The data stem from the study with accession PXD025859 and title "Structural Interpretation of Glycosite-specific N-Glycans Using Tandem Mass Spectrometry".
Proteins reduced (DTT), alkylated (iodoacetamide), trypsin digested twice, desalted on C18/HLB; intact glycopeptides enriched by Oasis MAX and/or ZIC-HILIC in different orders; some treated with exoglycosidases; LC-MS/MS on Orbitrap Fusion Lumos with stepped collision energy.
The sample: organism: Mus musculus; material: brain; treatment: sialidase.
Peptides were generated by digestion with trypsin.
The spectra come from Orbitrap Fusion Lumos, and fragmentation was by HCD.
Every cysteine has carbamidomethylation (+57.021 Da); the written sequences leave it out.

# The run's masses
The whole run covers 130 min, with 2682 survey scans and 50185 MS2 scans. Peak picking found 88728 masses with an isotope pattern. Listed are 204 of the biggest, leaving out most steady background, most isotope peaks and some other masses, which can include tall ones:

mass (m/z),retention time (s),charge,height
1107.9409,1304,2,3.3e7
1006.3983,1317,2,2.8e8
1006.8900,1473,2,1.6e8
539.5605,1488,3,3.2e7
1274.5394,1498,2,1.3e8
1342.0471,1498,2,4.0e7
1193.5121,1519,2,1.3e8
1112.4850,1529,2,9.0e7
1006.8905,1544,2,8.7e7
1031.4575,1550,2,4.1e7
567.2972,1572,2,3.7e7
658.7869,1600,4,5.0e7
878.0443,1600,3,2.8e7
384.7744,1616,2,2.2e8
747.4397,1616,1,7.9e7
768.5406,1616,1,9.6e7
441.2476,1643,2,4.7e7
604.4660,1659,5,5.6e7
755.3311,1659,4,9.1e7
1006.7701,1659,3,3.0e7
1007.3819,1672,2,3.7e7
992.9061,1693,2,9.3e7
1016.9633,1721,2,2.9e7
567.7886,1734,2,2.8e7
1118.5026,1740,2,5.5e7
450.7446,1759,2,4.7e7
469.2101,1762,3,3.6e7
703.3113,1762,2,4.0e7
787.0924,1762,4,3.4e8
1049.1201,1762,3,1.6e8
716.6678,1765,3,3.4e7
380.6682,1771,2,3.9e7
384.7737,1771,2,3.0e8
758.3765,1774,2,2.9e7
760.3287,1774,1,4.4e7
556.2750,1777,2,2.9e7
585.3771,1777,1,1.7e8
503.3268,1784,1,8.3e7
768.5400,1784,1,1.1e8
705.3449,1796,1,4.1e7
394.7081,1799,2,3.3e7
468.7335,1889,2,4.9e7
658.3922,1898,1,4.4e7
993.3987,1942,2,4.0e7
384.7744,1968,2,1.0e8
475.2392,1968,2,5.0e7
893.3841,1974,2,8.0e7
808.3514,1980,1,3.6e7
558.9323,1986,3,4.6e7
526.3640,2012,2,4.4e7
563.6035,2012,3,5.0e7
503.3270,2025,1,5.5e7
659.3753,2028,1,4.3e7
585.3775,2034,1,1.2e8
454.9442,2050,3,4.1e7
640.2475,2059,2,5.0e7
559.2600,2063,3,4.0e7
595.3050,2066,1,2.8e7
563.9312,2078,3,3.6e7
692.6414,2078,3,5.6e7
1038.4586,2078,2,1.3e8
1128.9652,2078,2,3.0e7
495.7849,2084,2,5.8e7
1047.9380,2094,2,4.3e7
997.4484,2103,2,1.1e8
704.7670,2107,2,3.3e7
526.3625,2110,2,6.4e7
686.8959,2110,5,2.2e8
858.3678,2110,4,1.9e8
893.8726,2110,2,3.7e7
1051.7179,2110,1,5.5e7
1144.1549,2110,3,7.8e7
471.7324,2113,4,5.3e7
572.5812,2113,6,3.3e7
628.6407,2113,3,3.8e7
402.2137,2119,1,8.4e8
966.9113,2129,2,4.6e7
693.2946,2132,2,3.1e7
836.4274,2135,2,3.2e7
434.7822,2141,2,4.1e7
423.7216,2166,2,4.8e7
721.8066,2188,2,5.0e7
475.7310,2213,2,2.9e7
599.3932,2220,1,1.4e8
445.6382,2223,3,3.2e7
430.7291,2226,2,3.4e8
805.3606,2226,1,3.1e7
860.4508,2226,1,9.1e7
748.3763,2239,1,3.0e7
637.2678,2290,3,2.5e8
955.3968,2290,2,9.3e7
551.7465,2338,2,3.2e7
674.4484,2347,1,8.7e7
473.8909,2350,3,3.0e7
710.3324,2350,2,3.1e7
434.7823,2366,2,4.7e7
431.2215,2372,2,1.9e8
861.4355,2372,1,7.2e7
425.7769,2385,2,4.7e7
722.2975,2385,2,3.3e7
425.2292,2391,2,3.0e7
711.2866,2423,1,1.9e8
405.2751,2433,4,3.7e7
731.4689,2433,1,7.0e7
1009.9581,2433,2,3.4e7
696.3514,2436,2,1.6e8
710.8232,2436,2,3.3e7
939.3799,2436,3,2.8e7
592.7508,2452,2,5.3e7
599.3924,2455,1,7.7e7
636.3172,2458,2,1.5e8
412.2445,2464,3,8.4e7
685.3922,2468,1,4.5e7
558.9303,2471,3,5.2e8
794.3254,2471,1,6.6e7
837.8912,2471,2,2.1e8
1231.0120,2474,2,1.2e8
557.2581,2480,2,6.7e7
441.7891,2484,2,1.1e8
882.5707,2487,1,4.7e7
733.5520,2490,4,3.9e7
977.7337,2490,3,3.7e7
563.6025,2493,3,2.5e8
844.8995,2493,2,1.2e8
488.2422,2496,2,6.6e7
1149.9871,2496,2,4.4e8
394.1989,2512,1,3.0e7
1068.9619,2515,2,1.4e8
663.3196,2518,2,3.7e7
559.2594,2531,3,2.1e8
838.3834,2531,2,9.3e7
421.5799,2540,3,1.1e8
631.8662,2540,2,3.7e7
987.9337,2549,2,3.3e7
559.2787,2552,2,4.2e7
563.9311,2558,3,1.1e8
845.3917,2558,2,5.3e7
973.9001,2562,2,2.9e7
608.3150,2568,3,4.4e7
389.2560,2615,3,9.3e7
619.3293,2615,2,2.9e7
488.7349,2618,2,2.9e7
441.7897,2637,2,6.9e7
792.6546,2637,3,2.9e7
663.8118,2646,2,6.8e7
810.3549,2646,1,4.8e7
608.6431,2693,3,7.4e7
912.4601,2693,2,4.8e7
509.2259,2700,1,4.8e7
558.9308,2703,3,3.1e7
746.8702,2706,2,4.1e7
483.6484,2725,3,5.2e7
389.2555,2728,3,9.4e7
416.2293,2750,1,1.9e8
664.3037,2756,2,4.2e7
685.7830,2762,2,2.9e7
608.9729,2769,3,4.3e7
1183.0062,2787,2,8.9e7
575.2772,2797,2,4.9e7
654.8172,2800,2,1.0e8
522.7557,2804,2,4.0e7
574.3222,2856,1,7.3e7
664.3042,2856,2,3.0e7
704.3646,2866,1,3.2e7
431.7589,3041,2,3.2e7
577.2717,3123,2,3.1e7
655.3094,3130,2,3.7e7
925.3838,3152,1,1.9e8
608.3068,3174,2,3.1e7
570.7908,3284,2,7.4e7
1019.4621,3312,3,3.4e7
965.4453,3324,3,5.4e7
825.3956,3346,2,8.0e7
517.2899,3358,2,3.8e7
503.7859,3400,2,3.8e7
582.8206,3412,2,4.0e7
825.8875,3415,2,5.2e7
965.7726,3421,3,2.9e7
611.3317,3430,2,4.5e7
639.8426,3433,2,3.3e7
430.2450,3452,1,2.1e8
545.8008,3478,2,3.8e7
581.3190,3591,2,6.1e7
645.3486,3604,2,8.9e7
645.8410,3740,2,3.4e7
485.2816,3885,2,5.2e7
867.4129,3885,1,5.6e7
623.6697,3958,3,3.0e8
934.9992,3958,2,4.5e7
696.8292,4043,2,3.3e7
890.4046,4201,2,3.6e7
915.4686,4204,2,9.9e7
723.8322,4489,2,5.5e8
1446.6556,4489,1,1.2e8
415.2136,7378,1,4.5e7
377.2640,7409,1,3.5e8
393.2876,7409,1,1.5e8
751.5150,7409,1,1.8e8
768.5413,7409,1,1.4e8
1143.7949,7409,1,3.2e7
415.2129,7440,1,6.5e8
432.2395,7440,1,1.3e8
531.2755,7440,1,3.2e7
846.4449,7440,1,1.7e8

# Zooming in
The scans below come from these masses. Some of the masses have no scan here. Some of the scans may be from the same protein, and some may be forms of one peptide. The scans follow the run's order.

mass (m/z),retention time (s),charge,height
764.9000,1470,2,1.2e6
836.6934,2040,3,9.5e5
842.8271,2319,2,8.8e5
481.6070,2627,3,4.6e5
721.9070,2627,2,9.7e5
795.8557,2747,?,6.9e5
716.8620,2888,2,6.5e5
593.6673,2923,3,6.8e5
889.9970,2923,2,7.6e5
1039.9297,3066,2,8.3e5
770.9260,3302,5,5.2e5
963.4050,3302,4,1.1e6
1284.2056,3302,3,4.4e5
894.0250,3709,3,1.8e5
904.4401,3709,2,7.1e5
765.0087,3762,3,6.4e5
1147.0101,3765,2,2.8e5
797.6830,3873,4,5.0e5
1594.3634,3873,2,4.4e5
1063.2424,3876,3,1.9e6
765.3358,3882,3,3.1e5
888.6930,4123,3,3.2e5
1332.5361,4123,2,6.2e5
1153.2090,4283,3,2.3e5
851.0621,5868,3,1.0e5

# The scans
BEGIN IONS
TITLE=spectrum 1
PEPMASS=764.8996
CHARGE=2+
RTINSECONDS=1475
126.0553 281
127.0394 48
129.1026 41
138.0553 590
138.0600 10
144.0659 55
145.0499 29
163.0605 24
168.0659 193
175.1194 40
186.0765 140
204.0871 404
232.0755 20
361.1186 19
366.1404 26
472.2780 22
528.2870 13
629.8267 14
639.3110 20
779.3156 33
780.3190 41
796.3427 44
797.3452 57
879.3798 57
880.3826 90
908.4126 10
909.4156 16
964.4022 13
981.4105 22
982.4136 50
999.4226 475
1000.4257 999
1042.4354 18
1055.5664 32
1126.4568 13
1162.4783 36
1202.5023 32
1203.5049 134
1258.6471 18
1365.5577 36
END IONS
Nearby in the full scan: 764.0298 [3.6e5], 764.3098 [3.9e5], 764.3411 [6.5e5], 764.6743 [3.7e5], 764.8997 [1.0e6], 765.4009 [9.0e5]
Peak identities: 472.2780 is y4; 129.1026 is y1-H2O
Best match: ENKEEAEVKPEVK
Match probability: 55%
Runners-up: HYVRNGRLPCTR (confidence 15%)
More than one peptide fits the precursor and some of the fragments.
From: Eukaryotic translation initiation factor 3 subunit J-A (Eif3j1, Q3UGC7) (or a close relative), if the peptide is right

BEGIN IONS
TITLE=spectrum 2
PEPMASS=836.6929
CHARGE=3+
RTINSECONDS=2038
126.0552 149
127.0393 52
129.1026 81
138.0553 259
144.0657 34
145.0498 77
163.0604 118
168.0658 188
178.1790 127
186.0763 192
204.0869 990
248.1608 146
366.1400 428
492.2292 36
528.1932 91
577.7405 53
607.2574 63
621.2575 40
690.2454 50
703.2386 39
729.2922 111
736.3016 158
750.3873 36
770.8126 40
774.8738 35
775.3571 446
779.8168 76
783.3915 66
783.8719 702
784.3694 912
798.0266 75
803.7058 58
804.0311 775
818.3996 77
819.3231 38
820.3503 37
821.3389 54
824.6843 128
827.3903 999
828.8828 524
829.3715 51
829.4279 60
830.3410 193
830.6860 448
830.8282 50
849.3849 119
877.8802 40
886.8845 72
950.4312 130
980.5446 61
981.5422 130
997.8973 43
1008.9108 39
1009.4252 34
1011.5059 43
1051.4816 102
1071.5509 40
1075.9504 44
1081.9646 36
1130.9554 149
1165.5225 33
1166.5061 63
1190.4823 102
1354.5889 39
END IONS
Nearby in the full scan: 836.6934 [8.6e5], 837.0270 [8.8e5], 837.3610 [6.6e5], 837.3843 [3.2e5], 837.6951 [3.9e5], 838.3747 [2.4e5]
Peak identities: 248.1608 is y2 +TK; 492.2292 is y4 +ED; 607.2574 is y5 +D; 736.3016 is y6 +E; 849.3849 is y7 +I; 830.3410 is b15²⁺; 886.8845 is b16²⁺ +I; 1008.9108 is b18²⁺ +ED; 1130.9554 is b20²⁺ +ED; 129.1026 is y1-H2O; 621.2575 is b11-H2O²⁺; 729.2922 is b13-H2O²⁺; 821.3389 is b15-H2O²⁺; 877.8802 is b16-H2O²⁺; 830.6860 is p-H2O³⁺
Best match: NNNSQQENSSRESPSIEDEDTK
Match probability: 60%
From: Remodeling and spacing factor 1 (RSF1, A0A8V0XDX9, Gallus gallus), if the peptide is right

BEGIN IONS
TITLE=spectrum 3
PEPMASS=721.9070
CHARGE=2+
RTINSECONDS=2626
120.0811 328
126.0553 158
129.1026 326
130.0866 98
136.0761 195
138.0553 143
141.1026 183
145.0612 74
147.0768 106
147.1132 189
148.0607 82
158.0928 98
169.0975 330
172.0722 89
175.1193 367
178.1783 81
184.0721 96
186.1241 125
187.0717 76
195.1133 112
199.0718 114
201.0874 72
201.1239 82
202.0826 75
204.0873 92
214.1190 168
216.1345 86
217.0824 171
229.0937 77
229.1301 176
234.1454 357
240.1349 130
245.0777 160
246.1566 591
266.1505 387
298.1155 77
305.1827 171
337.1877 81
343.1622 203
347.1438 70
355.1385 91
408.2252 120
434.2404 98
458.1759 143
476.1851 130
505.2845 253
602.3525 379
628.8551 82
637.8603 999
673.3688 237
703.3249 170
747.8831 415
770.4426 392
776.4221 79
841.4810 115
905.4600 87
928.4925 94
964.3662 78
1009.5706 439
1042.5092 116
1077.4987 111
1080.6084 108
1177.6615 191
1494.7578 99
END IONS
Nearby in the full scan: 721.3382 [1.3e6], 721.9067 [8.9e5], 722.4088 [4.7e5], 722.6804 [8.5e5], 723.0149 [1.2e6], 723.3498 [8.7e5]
Peak identities: 147.1132 is y1 +K; 234.1454 is y2 +S; 602.3525 is y6; 770.4426 is y8 +PA; 841.4810 is y9 +A; 1009.5706 is y11 +PA; 505.2845 is y11²⁺; 1080.6084 is y12 +A; 1177.6615 is y13 +P; 637.8603 is y14²⁺ +P; 169.0975 is b2 +PA; 266.1505 is b3 +P; 434.2404 is b5 +PA; 673.3688 is b8 +PAA; 129.1026 is y1-H2O; 130.0866 is y1-NH3; 216.1345 is y2-H2O; 628.8551 is y14-H2O²⁺; 141.1026 is a2; 195.1133 is internal PP; 201.1239 is internal LS; 240.1349 is internal APA; 337.1877 is internal APPA; 408.2252 is internal PAPAA
Best match: PAPPAPAAPAPGTLSK
Match probability: 99%
From: Voltage-dependent calcium channel gamma-8 subunit (Cacng8, Q8VHW2)

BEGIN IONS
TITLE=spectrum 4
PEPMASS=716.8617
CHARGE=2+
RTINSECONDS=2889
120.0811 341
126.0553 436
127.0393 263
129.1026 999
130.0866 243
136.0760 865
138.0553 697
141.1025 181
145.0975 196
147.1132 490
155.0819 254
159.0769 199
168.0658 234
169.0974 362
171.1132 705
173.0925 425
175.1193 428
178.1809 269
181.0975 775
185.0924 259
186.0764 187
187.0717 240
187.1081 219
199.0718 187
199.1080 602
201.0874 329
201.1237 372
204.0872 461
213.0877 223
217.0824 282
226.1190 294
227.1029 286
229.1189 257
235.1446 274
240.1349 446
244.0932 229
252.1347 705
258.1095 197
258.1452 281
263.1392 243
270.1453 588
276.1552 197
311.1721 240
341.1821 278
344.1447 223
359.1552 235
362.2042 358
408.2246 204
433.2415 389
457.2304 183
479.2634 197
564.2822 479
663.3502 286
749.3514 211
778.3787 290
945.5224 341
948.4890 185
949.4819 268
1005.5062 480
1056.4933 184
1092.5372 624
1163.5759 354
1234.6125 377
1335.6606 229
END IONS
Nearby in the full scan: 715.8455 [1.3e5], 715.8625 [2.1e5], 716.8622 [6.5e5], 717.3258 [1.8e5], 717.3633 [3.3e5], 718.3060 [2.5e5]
Peak identities: 147.1132 is y1 +K; 362.2042 is y3 +SQ; 433.2415 is y4 +A; 564.2822 is y5 +M; 663.3502 is y6 +V; 778.3787 is y7 +D; 948.4890 is y9 +GL; 1005.5062 is y10 +G; 1092.5372 is y11 +S; 1163.5759 is y12 +A; 1234.6125 is y13 +A; 1335.6606 is y14 +T; 199.1080 is b2 +PT; 270.1453 is b3 +A; 341.1821 is b4 +A; 129.1026 is y1-H2O; 130.0866 is y1-NH3; 258.1452 is y2-NH3; 181.0975 is b2-H2O; 252.1347 is b3-H2O; 171.1132 is a2
Best match: PTAASGGLDVMASQK
Match probability: 99%
From: Myelin basic protein (Mbp, P04370)

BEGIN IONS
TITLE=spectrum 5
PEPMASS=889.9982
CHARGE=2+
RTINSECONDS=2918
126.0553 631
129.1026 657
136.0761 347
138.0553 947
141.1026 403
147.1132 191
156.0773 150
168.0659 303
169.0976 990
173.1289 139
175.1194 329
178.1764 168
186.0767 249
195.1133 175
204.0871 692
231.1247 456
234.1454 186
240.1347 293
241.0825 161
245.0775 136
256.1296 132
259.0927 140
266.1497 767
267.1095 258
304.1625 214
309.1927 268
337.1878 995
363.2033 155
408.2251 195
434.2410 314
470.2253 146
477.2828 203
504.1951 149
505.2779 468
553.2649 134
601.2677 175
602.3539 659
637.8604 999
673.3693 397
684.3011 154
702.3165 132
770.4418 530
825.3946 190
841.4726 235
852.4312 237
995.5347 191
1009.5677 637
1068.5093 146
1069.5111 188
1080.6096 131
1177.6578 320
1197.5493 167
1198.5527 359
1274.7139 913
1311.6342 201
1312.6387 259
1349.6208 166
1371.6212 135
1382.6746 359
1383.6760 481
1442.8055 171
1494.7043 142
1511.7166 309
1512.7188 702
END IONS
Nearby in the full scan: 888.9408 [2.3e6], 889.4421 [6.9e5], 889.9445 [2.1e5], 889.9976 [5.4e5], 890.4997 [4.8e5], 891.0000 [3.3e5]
Relative to scan 3, the neutral mass is about 336.18 Da heavier. The peaks in common include scan 3's y1, y2, y6, y8, y9, y11, y12 and y14²⁺.
Peak identities: 147.1132 is y1 +K; 234.1454 is y2 +S; 602.3539 is y6; 770.4418 is y8 +PA; 841.4726 is y9 +A; 1009.5677 is y11 +PA; 1080.6096 is y12 +A; 637.8604 is y14²⁺ +PP; 1442.8055 is y16 +PA; 169.0976 is b2 +PA; 266.1497 is b3 +P; 337.1878 is b4 +A; 434.2410 is b5 +P; 505.2779 is b6 +A; 129.1026 is y1-H2O; 141.1026 is a2; 309.1927 is a4; 477.2828 is a6; 195.1133 is internal PP; 240.1347 is internal APA; 256.1296 is internal PGT; 363.2033 is internal PAPP; 408.2251 is internal PAPAA
Best match: PAPAPAPPAPAAPAPGTLSK
Match probability: 99%
From: Voltage-dependent calcium channel gamma-8 subunit (Cacng8, Q8VHW2)

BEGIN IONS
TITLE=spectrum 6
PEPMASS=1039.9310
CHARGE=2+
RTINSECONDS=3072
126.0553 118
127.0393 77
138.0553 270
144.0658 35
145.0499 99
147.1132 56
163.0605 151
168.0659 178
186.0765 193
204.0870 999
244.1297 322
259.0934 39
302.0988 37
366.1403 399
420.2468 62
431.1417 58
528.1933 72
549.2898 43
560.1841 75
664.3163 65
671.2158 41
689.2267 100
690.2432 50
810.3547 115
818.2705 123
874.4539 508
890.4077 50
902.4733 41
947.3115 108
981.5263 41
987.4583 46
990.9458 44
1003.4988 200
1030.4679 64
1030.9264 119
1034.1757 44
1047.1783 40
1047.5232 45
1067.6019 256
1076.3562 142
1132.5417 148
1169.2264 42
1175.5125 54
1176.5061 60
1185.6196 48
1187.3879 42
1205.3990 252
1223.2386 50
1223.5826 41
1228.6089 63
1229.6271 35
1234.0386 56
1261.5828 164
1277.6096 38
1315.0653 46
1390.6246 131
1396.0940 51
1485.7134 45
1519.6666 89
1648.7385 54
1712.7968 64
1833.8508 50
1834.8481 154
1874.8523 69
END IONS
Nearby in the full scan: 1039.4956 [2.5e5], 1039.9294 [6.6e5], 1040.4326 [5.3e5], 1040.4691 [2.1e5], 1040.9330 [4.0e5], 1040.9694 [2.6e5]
Peak identities: 147.1132 is y1 +K; 420.2468 is y4 +SSV; 549.2898 is y5 +E; 664.3163 is y6 +D; 874.4539 is y8 +PL; 1003.4988 is y9 +E; 1132.5417 is y10 +E; 1261.5828 is y11 +E; 1390.6246 is y12 +E; 1519.6666 is y13 +E; 302.0988 is b3 +DGE; 431.1417 is b4 +E; 560.1841 is b5 +E; 689.2267 is b6 +E; 818.2705 is b7 +E; 947.3115 is b8 +E; 1076.3562 is b9 +E; 1205.3990 is b10 +E; 671.2158 is b6-H2O; 1187.3879 is b10-H2O; 1030.9264 is p-H2O²⁺
Best match: DGEEEEEEEEPLDESSVK
Match probability: 99%
From: Beta-catenin-like protein 1 (Ctnnbl1, Q9CWL8)

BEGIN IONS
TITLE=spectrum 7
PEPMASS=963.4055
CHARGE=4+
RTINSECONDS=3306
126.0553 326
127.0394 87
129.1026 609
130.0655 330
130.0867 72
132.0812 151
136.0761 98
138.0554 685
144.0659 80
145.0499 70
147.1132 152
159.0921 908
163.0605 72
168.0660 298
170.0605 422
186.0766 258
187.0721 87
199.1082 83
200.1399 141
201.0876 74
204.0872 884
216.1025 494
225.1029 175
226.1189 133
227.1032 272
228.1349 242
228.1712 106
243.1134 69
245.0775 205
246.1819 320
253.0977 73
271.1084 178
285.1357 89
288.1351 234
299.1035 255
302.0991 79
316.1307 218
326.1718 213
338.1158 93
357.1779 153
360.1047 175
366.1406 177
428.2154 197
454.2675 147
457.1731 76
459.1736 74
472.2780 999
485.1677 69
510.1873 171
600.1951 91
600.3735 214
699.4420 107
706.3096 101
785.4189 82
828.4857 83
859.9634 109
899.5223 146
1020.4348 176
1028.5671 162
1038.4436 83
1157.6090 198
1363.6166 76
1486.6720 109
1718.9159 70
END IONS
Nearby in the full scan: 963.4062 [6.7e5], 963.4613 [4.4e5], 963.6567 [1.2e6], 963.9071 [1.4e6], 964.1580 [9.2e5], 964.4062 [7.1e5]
Peak identities: 147.1132 is y1 +K; 246.1819 is y2 +V; 472.2780 is y4 +PE; 600.3735 is y5 +K; 699.4420 is y6 +V; 828.4857 is y7 +E; 899.5223 is y8 +A; 1028.5671 is y9 +E; 1157.6090 is y10 +E; 316.1307 is b2 +WE; 129.1026 is y1-H2O; 130.0867 is y1-NH3; 228.1712 is y2-H2O; 454.2675 is y4-H2O; 288.1351 is a2; 302.0991 is internal GED; 326.1718 is internal PEV; 360.1047 is internal DED; 459.1736 is internal DEDV; 159.0921 is immonium W
Best match: WEGEDEDEDVKDNWDDDDDENKEEAEVKPEVK
Match probability: 90%
From: Eukaryotic translation initiation factor 3 subunit J-A (Eif3j1, Q3UGC7) (or a close relative)

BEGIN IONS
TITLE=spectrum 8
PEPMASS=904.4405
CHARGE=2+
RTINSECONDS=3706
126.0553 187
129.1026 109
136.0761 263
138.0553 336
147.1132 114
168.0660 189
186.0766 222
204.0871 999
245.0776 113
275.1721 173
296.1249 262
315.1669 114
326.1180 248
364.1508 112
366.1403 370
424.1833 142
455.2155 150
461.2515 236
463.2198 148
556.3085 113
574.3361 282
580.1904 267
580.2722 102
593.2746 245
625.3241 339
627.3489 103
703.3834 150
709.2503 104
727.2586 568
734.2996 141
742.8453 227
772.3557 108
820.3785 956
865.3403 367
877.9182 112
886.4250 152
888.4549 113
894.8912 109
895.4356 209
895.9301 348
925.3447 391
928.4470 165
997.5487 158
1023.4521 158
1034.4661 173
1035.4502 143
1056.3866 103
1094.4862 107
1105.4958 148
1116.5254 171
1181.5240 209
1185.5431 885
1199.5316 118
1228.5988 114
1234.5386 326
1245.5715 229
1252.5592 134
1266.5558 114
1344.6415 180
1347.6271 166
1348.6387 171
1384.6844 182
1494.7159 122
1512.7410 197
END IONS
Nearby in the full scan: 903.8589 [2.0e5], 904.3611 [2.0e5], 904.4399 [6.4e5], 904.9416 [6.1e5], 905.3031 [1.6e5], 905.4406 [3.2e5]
Peak identities: 296.1249 is y3 +YGG; 424.1833 is y5 +GA; 580.2722 is y7 +GV; 1023.4521 is y14; 1094.4862 is y15 +A; 1181.5240 is y16 +S; 1252.5592 is y17 +A; 315.1669 is b4; 556.3085 is b7 +AGL; 627.3489 is b8 +A; 1228.5988 is b17; 1384.6844 is b19 +GV; 1512.7410 is b21 +GA; 1234.5386 is y17-H2O; 1347.6271 is y18-H2O; 895.4356 is p-H2O²⁺; 895.9301 is p-NH3²⁺; 136.0761 is immonium Y; 1348.6387 is y18-H2O iso1
Best match: GSVAAGLASAGGGGSGAGVGAYGG
Match probability: 90%
From: Voltage-dependent calcium channel gamma-8 subunit (Cacng8, Q8VHW2)

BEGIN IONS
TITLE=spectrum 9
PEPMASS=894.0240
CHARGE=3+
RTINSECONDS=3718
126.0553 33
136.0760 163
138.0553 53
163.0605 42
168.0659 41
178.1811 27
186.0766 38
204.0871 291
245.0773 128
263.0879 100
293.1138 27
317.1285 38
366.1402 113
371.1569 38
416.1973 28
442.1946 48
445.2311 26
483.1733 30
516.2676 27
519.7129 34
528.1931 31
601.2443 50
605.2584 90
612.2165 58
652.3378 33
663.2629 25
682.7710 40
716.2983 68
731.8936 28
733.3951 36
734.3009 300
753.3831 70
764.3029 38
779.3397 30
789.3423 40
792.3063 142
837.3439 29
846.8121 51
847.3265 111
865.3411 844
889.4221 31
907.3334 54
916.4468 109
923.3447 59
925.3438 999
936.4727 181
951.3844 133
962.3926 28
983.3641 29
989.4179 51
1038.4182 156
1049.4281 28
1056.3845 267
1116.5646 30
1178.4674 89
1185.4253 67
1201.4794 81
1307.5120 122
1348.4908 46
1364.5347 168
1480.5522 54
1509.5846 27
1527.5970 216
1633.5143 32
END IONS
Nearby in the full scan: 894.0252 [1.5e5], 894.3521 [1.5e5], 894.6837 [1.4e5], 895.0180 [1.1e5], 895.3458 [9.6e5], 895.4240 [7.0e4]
Peak identities: 652.3378 is y6; 753.3831 is y7 +T; 916.4468 is y8 +Y; 1116.5646 is y10 +SL; 1633.5143 is b14-H2O; 136.0760 is immonium Y
Best match: EEEEEEEDEDDDASLYTSSLAM(ox)K
Match probability: 60%
From: Phosphatase and actin regulator 1 (Phactr1, Q2M3X8), if the peptide is right

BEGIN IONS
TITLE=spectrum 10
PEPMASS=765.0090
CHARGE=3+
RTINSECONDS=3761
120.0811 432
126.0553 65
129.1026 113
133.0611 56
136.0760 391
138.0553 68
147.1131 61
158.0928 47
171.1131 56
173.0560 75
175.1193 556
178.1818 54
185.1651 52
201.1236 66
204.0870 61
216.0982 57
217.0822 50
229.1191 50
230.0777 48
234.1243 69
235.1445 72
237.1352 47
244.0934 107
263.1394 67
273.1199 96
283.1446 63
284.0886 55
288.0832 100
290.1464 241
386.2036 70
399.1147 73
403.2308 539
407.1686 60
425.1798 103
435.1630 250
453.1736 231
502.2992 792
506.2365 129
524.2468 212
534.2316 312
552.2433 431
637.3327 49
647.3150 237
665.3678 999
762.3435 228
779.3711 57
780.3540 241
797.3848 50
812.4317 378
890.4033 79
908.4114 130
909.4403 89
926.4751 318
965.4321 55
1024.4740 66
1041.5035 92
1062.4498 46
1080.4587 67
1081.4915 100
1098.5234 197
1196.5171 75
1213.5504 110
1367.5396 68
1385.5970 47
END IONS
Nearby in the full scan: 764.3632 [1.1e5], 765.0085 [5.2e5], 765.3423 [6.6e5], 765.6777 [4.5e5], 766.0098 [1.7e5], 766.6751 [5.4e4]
Peak identities: 175.1193 is y1 +R; 290.1464 is y2 +D; 403.2308 is y3 +I; 502.2992 is y4 +V; 665.3678 is y5 +Y; 812.4317 is y6 +F; 926.4751 is y7 +N; 1041.5035 is y8 +D; 1098.5234 is y9 +G; 1213.5504 is y10 +D; 1385.5970 is y12 +GD; 453.1736 is b4; 552.2433 is b5 +V; 780.3540 is b7 +ID; 908.4114 is b8 +Q; 965.4321 is b9 +G; 1080.4587 is b10 +D; 1367.5396 is b13 +DGD; 158.0928 is y1-NH3; 273.1199 is y2-NH3; 386.2036 is y3-NH3; 909.4403 is y7-NH3; 1024.4740 is y8-NH3; 1081.4915 is y9-NH3; 1196.5171 is y10-NH3; 435.1630 is b4-H2O; 534.2316 is b5-H2O; 647.3150 is b6-H2O; 762.3435 is b7-H2O; 890.4033 is b8-H2O; 1062.4498 is b10-H2O; 425.1798 is a4; 524.2468 is a5; 173.0560 is internal GD; 201.1236 is internal ID-CO; 216.0982 is internal DQ-CO; 229.1191 is internal ID; 230.0777 is internal DN; 235.1445 is internal YV-CO; 237.1352 is internal HV; 244.0934 is internal DQ; 263.1394 is internal YV; 288.0832 is internal GDD; 120.0811 is immonium F; 136.0760 is immonium Y
Best match: EGEHVIDQGDDGDNFYVIDR
Match probability: 99%
From: cAMP-dependent protein kinase type II-beta regulatory subunit (Prkar2b, P31324)

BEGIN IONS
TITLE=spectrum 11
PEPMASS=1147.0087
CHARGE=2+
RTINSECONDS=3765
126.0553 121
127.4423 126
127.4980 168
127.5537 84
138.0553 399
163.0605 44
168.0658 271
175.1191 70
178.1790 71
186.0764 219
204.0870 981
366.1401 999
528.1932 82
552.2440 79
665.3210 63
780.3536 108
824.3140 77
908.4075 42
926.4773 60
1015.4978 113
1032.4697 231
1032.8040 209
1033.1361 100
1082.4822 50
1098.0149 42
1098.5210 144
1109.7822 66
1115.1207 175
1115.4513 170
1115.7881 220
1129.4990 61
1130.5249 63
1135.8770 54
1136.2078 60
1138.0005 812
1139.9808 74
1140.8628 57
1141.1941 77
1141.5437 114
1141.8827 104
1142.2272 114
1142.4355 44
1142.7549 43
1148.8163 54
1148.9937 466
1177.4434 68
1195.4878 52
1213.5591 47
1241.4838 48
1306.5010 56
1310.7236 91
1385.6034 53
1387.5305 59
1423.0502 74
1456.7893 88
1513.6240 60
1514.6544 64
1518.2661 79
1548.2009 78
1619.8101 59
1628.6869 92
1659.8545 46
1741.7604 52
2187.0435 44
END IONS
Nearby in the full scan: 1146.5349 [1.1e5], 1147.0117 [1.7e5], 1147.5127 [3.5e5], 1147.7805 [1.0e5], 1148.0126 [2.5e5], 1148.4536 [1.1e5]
The same neutral mass as scan 10, at another charge and at about the same time. The peaks in common include that scan's b5, b7, b8, y1, y7, y9, y10 and y12.
Peak identities: 175.1191 is y1 +R; 926.4773 is y7; 1098.5210 is y9 +GD; 1213.5591 is y10 +D; 1385.6034 is y12 +GD; 1628.6869 is y14 +DQ; 1741.7604 is y15 +I; 1082.4822 is y19²⁺; 552.2440 is b5; 665.3210 is b6 +I; 780.3536 is b7 +D; 908.4075 is b8 +Q; 1195.4878 is b11 +GDD; 1138.0005 is p-H2O²⁺
Best match: EGEHVIDQGDDGDNFYVIDR
Match probability: 90%
From: cAMP-dependent protein kinase type II-beta regulatory subunit (Prkar2b, P31324)

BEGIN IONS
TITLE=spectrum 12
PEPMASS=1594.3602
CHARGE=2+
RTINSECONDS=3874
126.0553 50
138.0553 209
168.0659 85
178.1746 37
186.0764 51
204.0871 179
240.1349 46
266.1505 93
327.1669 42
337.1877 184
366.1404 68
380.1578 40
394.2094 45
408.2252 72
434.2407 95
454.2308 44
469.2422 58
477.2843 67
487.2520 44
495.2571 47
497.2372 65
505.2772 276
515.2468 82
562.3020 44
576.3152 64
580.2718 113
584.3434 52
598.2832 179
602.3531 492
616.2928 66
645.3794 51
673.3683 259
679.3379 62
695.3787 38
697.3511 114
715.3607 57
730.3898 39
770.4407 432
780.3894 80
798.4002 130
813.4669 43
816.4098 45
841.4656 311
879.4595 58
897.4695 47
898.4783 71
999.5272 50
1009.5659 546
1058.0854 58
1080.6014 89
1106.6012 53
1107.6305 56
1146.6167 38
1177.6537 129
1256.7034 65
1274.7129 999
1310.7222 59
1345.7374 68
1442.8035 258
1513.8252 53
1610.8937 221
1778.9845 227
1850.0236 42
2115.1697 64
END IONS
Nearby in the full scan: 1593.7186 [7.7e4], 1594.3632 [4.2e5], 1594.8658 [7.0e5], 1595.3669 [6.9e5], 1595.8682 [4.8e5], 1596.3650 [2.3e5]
Against scan 5, this peptide measures about 1408.72 Da heavier. The peaks in common include scan 5's y6, y8, y9, y11, y12 and y16.
Peak identities: 602.3531 is y6; 770.4407 is y8 +PA; 841.4656 is y9 +A; 1009.5659 is y11 +PA; 1080.6014 is y12 +A; 1177.6537 is y13 +P; 1274.7129 is y14 +P; 1345.7374 is y15 +A; 1442.8035 is y16 +P; 1513.8252 is y17 +A; 1610.8937 is y18 +P; 1778.9845 is y20 +PA; 1850.0236 is y21 +A; 2115.1697 is y24 +PPA; 1058.0854 is y24²⁺; 515.2468 is b6; 616.2928 is b7 +T; 715.3607 is b8 +V; 816.4098 is b9 +T; 584.3434 is y6-H2O; 1256.7034 is y14-H2O; 497.2372 is b6-H2O; 598.2832 is b7-H2O; 697.3511 is b8-H2O; 798.4002 is b9-H2O; 897.4695 is b10-H2O; 487.2520 is a6; 240.1349 is internal PAA; 266.1505 is internal PPA; 327.1669 is internal APGT; 337.1877 is internal PPAA; 408.2252 is internal PAAPA; 434.2407 is internal PPAAP; 505.2772 is internal PPAAPA
Best match: EAASGVTVTVTGPPAAPAPAPAPPAPAAPAPGTLSK
Match probability: 99%
From: Voltage-dependent calcium channel gamma-8 subunit (Cacng8, Q8VHW2)

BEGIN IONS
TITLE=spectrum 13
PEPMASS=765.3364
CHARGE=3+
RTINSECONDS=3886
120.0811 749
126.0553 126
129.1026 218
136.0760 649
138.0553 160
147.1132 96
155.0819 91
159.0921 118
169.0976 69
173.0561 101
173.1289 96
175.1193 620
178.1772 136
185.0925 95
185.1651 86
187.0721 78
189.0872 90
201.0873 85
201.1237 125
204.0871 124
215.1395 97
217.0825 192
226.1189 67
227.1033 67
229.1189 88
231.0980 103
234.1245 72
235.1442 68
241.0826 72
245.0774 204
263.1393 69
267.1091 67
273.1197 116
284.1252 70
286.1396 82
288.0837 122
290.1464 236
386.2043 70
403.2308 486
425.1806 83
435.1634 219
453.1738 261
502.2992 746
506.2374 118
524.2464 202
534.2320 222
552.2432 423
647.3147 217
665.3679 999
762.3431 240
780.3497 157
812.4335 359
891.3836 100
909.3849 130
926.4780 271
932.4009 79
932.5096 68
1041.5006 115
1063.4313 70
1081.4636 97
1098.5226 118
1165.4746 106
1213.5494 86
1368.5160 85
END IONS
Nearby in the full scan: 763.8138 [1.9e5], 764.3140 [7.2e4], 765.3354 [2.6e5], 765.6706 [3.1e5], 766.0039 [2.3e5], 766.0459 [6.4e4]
Relative to scan 10, this peptide measures about 0.98 Da heavier. Shared peaks include that scan's y3, y4, y5, y6, y7, y8, y9 and y10. Shifted by that mass: scan 10's b13 to 1368.5160.
Peak identities: 175.1193 is y1 +R; 290.1464 is y2 +D; 403.2308 is y3 +I; 502.2992 is y4 +V; 665.3679 is y5 +Y; 812.4335 is y6 +F; 926.4780 is y7 +N; 1041.5006 is y8 +D; 1098.5226 is y9 +G; 1213.5494 is y10 +D; 187.0721 is b2 +EG; 453.1738 is b4 +EH; 552.2432 is b5 +V; 780.3497 is b7 +ID; 1368.5160 is b13; 273.1197 is y2-NH3; 386.2043 is y3-NH3; 435.1634 is b4-H2O; 534.2320 is b5-H2O; 647.3147 is b6-H2O; 762.3431 is b7-H2O; 891.3836 is b8-H2O; 1063.4313 is b10-H2O; 425.1806 is a4; 524.2464 is a5; 173.0561 is internal GD; 201.1237 is internal ID-CO; 217.0825 is internal DQ(deam)-CO; 229.1189 is internal ID; 235.1442 is internal YV-CO; 245.0774 is internal DQ(deam); 263.1393 is internal YV; 267.1091 is internal EH; 288.0837 is internal GDD; 120.0811 is immonium F; 136.0760 is immonium Y
Best match: EGEHVIDQ(deam)GDDGDNFYVIDR
Match probability: 99%
From: cAMP-dependent protein kinase type II-beta regulatory subunit (Prkar2b, P31324)

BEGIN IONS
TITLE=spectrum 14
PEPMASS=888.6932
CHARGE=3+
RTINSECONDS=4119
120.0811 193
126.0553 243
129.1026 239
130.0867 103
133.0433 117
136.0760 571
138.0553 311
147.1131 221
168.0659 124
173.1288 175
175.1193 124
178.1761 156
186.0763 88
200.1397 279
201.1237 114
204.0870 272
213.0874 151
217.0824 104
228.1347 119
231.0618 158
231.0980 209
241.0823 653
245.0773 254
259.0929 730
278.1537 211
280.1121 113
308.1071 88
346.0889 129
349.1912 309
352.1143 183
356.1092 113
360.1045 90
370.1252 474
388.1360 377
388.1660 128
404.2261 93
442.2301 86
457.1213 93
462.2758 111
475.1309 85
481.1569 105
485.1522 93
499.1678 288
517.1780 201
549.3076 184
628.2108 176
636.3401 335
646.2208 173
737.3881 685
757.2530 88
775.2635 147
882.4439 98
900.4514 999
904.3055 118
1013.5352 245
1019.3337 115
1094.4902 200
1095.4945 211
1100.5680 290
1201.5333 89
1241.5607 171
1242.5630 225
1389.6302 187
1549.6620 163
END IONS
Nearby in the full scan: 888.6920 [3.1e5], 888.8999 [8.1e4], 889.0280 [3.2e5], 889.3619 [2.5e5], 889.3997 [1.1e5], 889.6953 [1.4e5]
Peak identities: 147.1131 is y1 +K; 278.1537 is y2 +M; 349.1912 is y3 +A; 462.2758 is y4 +L; 549.3076 is y5 +S; 636.3401 is y6 +S; 737.3881 is y7 +T; 900.4514 is y8 +Y; 1013.5352 is y9 +L; 1100.5680 is y10 +S; 259.0929 is b2 +EE; 388.1360 is b3 +E; 517.1780 is b4 +E; 646.2208 is b5 +E; 775.2635 is b6 +E; 904.3055 is b7 +E; 1019.3337 is b8 +D; 129.1026 is y1-H2O; 130.0867 is y1-NH3; 882.4439 is y8-H2O; 241.0823 is b2-H2O; 370.1252 is b3-H2O; 499.1678 is b4-H2O; 628.2108 is b5-H2O; 757.2530 is b6-H2O; 231.0980 is a2; 173.1288 is internal SL-CO; 201.1237 is internal SL; 217.0824 is internal ED-CO; 231.0618 is internal DD; 245.0773 is internal ED; 346.0889 is internal DDD; 360.1045 is internal DED; 475.1309 is internal DEDD; 136.0760 is immonium Y
Best match: EEEEEEEDEDDDASLYTSSLAMK
Match probability: 99%
From: Phosphatase and actin regulator 1 (Phactr1, Q2M3X8)
Probable co-eluting peptide: NICFFSTNCVEGTAR, 2+, precursor 888.40. Ions: 175.1193 is y1; 228.1347 is b2; 388.1660 is b3; 404.2261 is y4; 1094.4902 is y10; 1241.5607 is y11

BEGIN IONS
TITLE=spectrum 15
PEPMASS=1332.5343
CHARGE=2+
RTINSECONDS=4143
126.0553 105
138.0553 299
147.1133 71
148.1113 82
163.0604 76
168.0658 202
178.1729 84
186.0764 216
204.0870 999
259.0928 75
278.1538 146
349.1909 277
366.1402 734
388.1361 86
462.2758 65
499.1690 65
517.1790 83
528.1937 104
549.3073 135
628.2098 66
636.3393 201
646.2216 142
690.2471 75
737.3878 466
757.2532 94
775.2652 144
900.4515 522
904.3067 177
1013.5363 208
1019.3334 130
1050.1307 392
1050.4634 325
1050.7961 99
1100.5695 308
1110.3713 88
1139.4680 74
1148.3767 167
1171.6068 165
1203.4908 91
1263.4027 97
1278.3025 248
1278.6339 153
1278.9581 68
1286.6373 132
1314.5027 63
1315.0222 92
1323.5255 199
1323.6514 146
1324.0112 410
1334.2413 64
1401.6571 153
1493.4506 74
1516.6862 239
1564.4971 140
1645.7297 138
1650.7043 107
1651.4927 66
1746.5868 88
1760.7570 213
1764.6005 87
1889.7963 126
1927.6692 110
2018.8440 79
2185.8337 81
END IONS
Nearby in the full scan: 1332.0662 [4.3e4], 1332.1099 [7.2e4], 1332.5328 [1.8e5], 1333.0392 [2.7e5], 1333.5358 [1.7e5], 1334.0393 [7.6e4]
The same neutral mass as scan 14, at another charge and at about the same time. The peaks in common include that scan's y3, y4, y5, y6, y7, y8, y9 and y10.
Peak identities: 147.1133 is y1 +K; 278.1538 is y2 +M; 349.1909 is y3 +A; 462.2758 is y4 +L; 549.3073 is y5 +S; 636.3393 is y6 +S; 737.3878 is y7 +T; 900.4515 is y8 +Y; 1013.5363 is y9 +L; 1100.5695 is y10 +S; 1171.6068 is y11 +A; 1286.6373 is y12 +D; 1401.6571 is y13 +D; 1516.6862 is y14 +D; 1645.7297 is y15 +E; 1760.7570 is y16 +D; 1889.7963 is y17 +E; 2018.8440 is y18 +E; 1203.4908 is y21²⁺ +EEE; 259.0928 is b2 +EE; 388.1361 is b3 +E; 517.1790 is b4 +E; 646.2216 is b5 +E; 775.2652 is b6 +E; 904.3067 is b7 +E; 1019.3334 is b8 +D; 1148.3767 is b9 +E; 1263.4027 is b10 +D; 1493.4506 is b12 +DD; 1564.4971 is b13 +A; 1764.6005 is b15 +SL; 1927.6692 is b16 +Y; 499.1690 is b4-H2O; 628.2098 is b5-H2O; 757.2532 is b6-H2O; 1746.5868 is b15-H2O; 1323.5255 is p-H2O²⁺; 1324.0112 is p-NH3²⁺
Best match: EEEEEEEDEDDDASLYTSSLAMK
Match probability: 99%
From: Phosphatase and actin regulator 1 (Phactr1, Q2M3X8)

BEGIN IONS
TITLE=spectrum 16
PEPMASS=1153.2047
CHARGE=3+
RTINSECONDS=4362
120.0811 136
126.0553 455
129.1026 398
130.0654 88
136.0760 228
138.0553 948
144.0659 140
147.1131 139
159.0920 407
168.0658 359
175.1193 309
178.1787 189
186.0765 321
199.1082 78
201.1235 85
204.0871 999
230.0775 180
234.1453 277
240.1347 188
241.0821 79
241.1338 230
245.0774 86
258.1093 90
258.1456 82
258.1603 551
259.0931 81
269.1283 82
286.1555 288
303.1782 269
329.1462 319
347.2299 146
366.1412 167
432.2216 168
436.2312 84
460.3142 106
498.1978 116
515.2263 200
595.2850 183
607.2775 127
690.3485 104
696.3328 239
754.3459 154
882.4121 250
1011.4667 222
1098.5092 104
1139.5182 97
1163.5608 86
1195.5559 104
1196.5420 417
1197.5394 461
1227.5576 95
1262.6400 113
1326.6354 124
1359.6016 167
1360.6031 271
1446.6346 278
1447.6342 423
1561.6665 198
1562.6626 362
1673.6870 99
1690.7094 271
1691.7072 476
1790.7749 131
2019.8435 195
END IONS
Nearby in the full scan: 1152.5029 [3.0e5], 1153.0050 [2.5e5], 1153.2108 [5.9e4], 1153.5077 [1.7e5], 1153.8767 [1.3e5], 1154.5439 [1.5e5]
Peak identities: 147.1131 is y1 +K; 234.1453 is y2 +S; 347.2299 is y3 +I; 1098.5092 is y10; 607.2775 is y11²⁺ +D; 1326.6354 is y12 +L; 129.1026 is y1-H2O; 120.0811 is immonium F; 136.0760 is immonium Y
Best match: DAGLQLQ(deam)AYRYYDPKTCSLDFTGAMEDISK
Match probability: 25%
Runners-up: DAGLQ(deam)LQAYRYYDPKTCSLDFTGAMEDISK (confidence 20%); DAGLQLQAYRYYDPKTCSLDFTGAMEDISK selected as M+1 (confidence 10%)
The extra dalton could be deamidation or an isotope peak.
From: Aspartate aminotransferase, mitochondrial (GOT2, P00508, Gallus gallus), if the peptide is right

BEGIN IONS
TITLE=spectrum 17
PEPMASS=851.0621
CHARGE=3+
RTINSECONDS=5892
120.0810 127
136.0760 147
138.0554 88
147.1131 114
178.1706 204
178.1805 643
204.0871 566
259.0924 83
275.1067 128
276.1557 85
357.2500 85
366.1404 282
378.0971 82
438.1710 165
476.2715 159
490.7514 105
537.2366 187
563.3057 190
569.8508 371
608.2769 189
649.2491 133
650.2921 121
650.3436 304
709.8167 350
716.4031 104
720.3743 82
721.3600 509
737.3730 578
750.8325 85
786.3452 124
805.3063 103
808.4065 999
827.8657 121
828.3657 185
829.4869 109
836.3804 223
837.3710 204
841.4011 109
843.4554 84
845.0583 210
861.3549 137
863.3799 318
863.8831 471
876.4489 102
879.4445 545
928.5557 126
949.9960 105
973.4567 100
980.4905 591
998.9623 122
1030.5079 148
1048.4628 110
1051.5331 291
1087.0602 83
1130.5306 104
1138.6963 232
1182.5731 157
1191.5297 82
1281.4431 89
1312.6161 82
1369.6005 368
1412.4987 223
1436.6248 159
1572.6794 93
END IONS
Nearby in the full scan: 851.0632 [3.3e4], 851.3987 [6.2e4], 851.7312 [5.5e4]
Peak identities: no assignments
Best match: no peptide assigned

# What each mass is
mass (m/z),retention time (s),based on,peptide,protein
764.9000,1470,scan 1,ENKEEAEVKPEVK (uncertain),"Eif3j1 (or a close relative), if the peptide is right"
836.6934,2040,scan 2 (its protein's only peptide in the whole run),NNNSQQENSSRESPSIEDEDTK (uncertain),"RSF1, if the peptide is right (rests on one peptide)"
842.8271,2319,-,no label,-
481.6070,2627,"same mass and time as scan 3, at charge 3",PAPPAPAAPAPGTLSK,Cacng8
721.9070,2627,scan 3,PAPPAPAAPAPGTLSK,Cacng8
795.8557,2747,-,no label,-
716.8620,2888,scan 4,PTAASGGLDVMASQK,Mbp
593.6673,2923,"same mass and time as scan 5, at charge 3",PAPAPAPPAPAAPAPGTLSK,Cacng8
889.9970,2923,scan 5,PAPAPAPPAPAAPAPGTLSK,Cacng8
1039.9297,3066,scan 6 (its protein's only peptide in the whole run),DGEEEEEEEEPLDESSVK,Ctnnbl1 (rests on one peptide)
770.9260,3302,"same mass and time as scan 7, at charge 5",WEGEDEDEDVKDNWDDDDDENKEEAEVKPEVK,Eif3j1 (or a close relative)
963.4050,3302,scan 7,WEGEDEDEDVKDNWDDDDDENKEEAEVKPEVK,Eif3j1 (or a close relative)
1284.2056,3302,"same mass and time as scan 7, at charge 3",WEGEDEDEDVKDNWDDDDDENKEEAEVKPEVK,Eif3j1 (or a close relative)
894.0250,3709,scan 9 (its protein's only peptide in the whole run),EEEEEEEDEDDDASLYTSSLAM(ox)K (uncertain),"Phactr1, if the peptide is right (rests on one peptide)"
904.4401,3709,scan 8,GSVAAGLASAGGGGSGAGVGAYGG,Cacng8
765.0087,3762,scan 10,EGEHVIDQGDDGDNFYVIDR,Prkar2b
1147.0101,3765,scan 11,EGEHVIDQGDDGDNFYVIDR,Prkar2b
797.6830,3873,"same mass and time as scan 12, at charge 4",EAASGVTVTVTGPPAAPAPAPAPPAPAAPAPGTLSK,Cacng8
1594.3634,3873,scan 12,EAASGVTVTVTGPPAAPAPAPAPPAPAAPAPGTLSK,Cacng8
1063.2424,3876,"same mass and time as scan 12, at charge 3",EAASGVTVTVTGPPAAPAPAPAPPAPAAPAPGTLSK,Cacng8
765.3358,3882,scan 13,EGEHVIDQ(deam)GDDGDNFYVIDR,Prkar2b
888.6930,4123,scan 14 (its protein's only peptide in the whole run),EEEEEEEDEDDDASLYTSSLAMK,Phactr1 (rests on one peptide)
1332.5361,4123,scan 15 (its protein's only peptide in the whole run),EEEEEEEDEDDDASLYTSSLAMK,Phactr1 (rests on one peptide)
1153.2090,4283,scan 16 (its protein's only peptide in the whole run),DAGLQLQ(deam)AYRYYDPKTCSLDFTGAMEDISK (only a guess),"GOT2, if the peptide is right (rests on one peptide)"
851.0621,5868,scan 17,no label,-

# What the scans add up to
- Scans 3, 5, 8 and 12: 4 peptides of Voltage-dependent calcium channel gamma-8 subunit (Cacng8, Q8VHW2). These scans cover residues 316-339 and 371-406 of its 423 residues.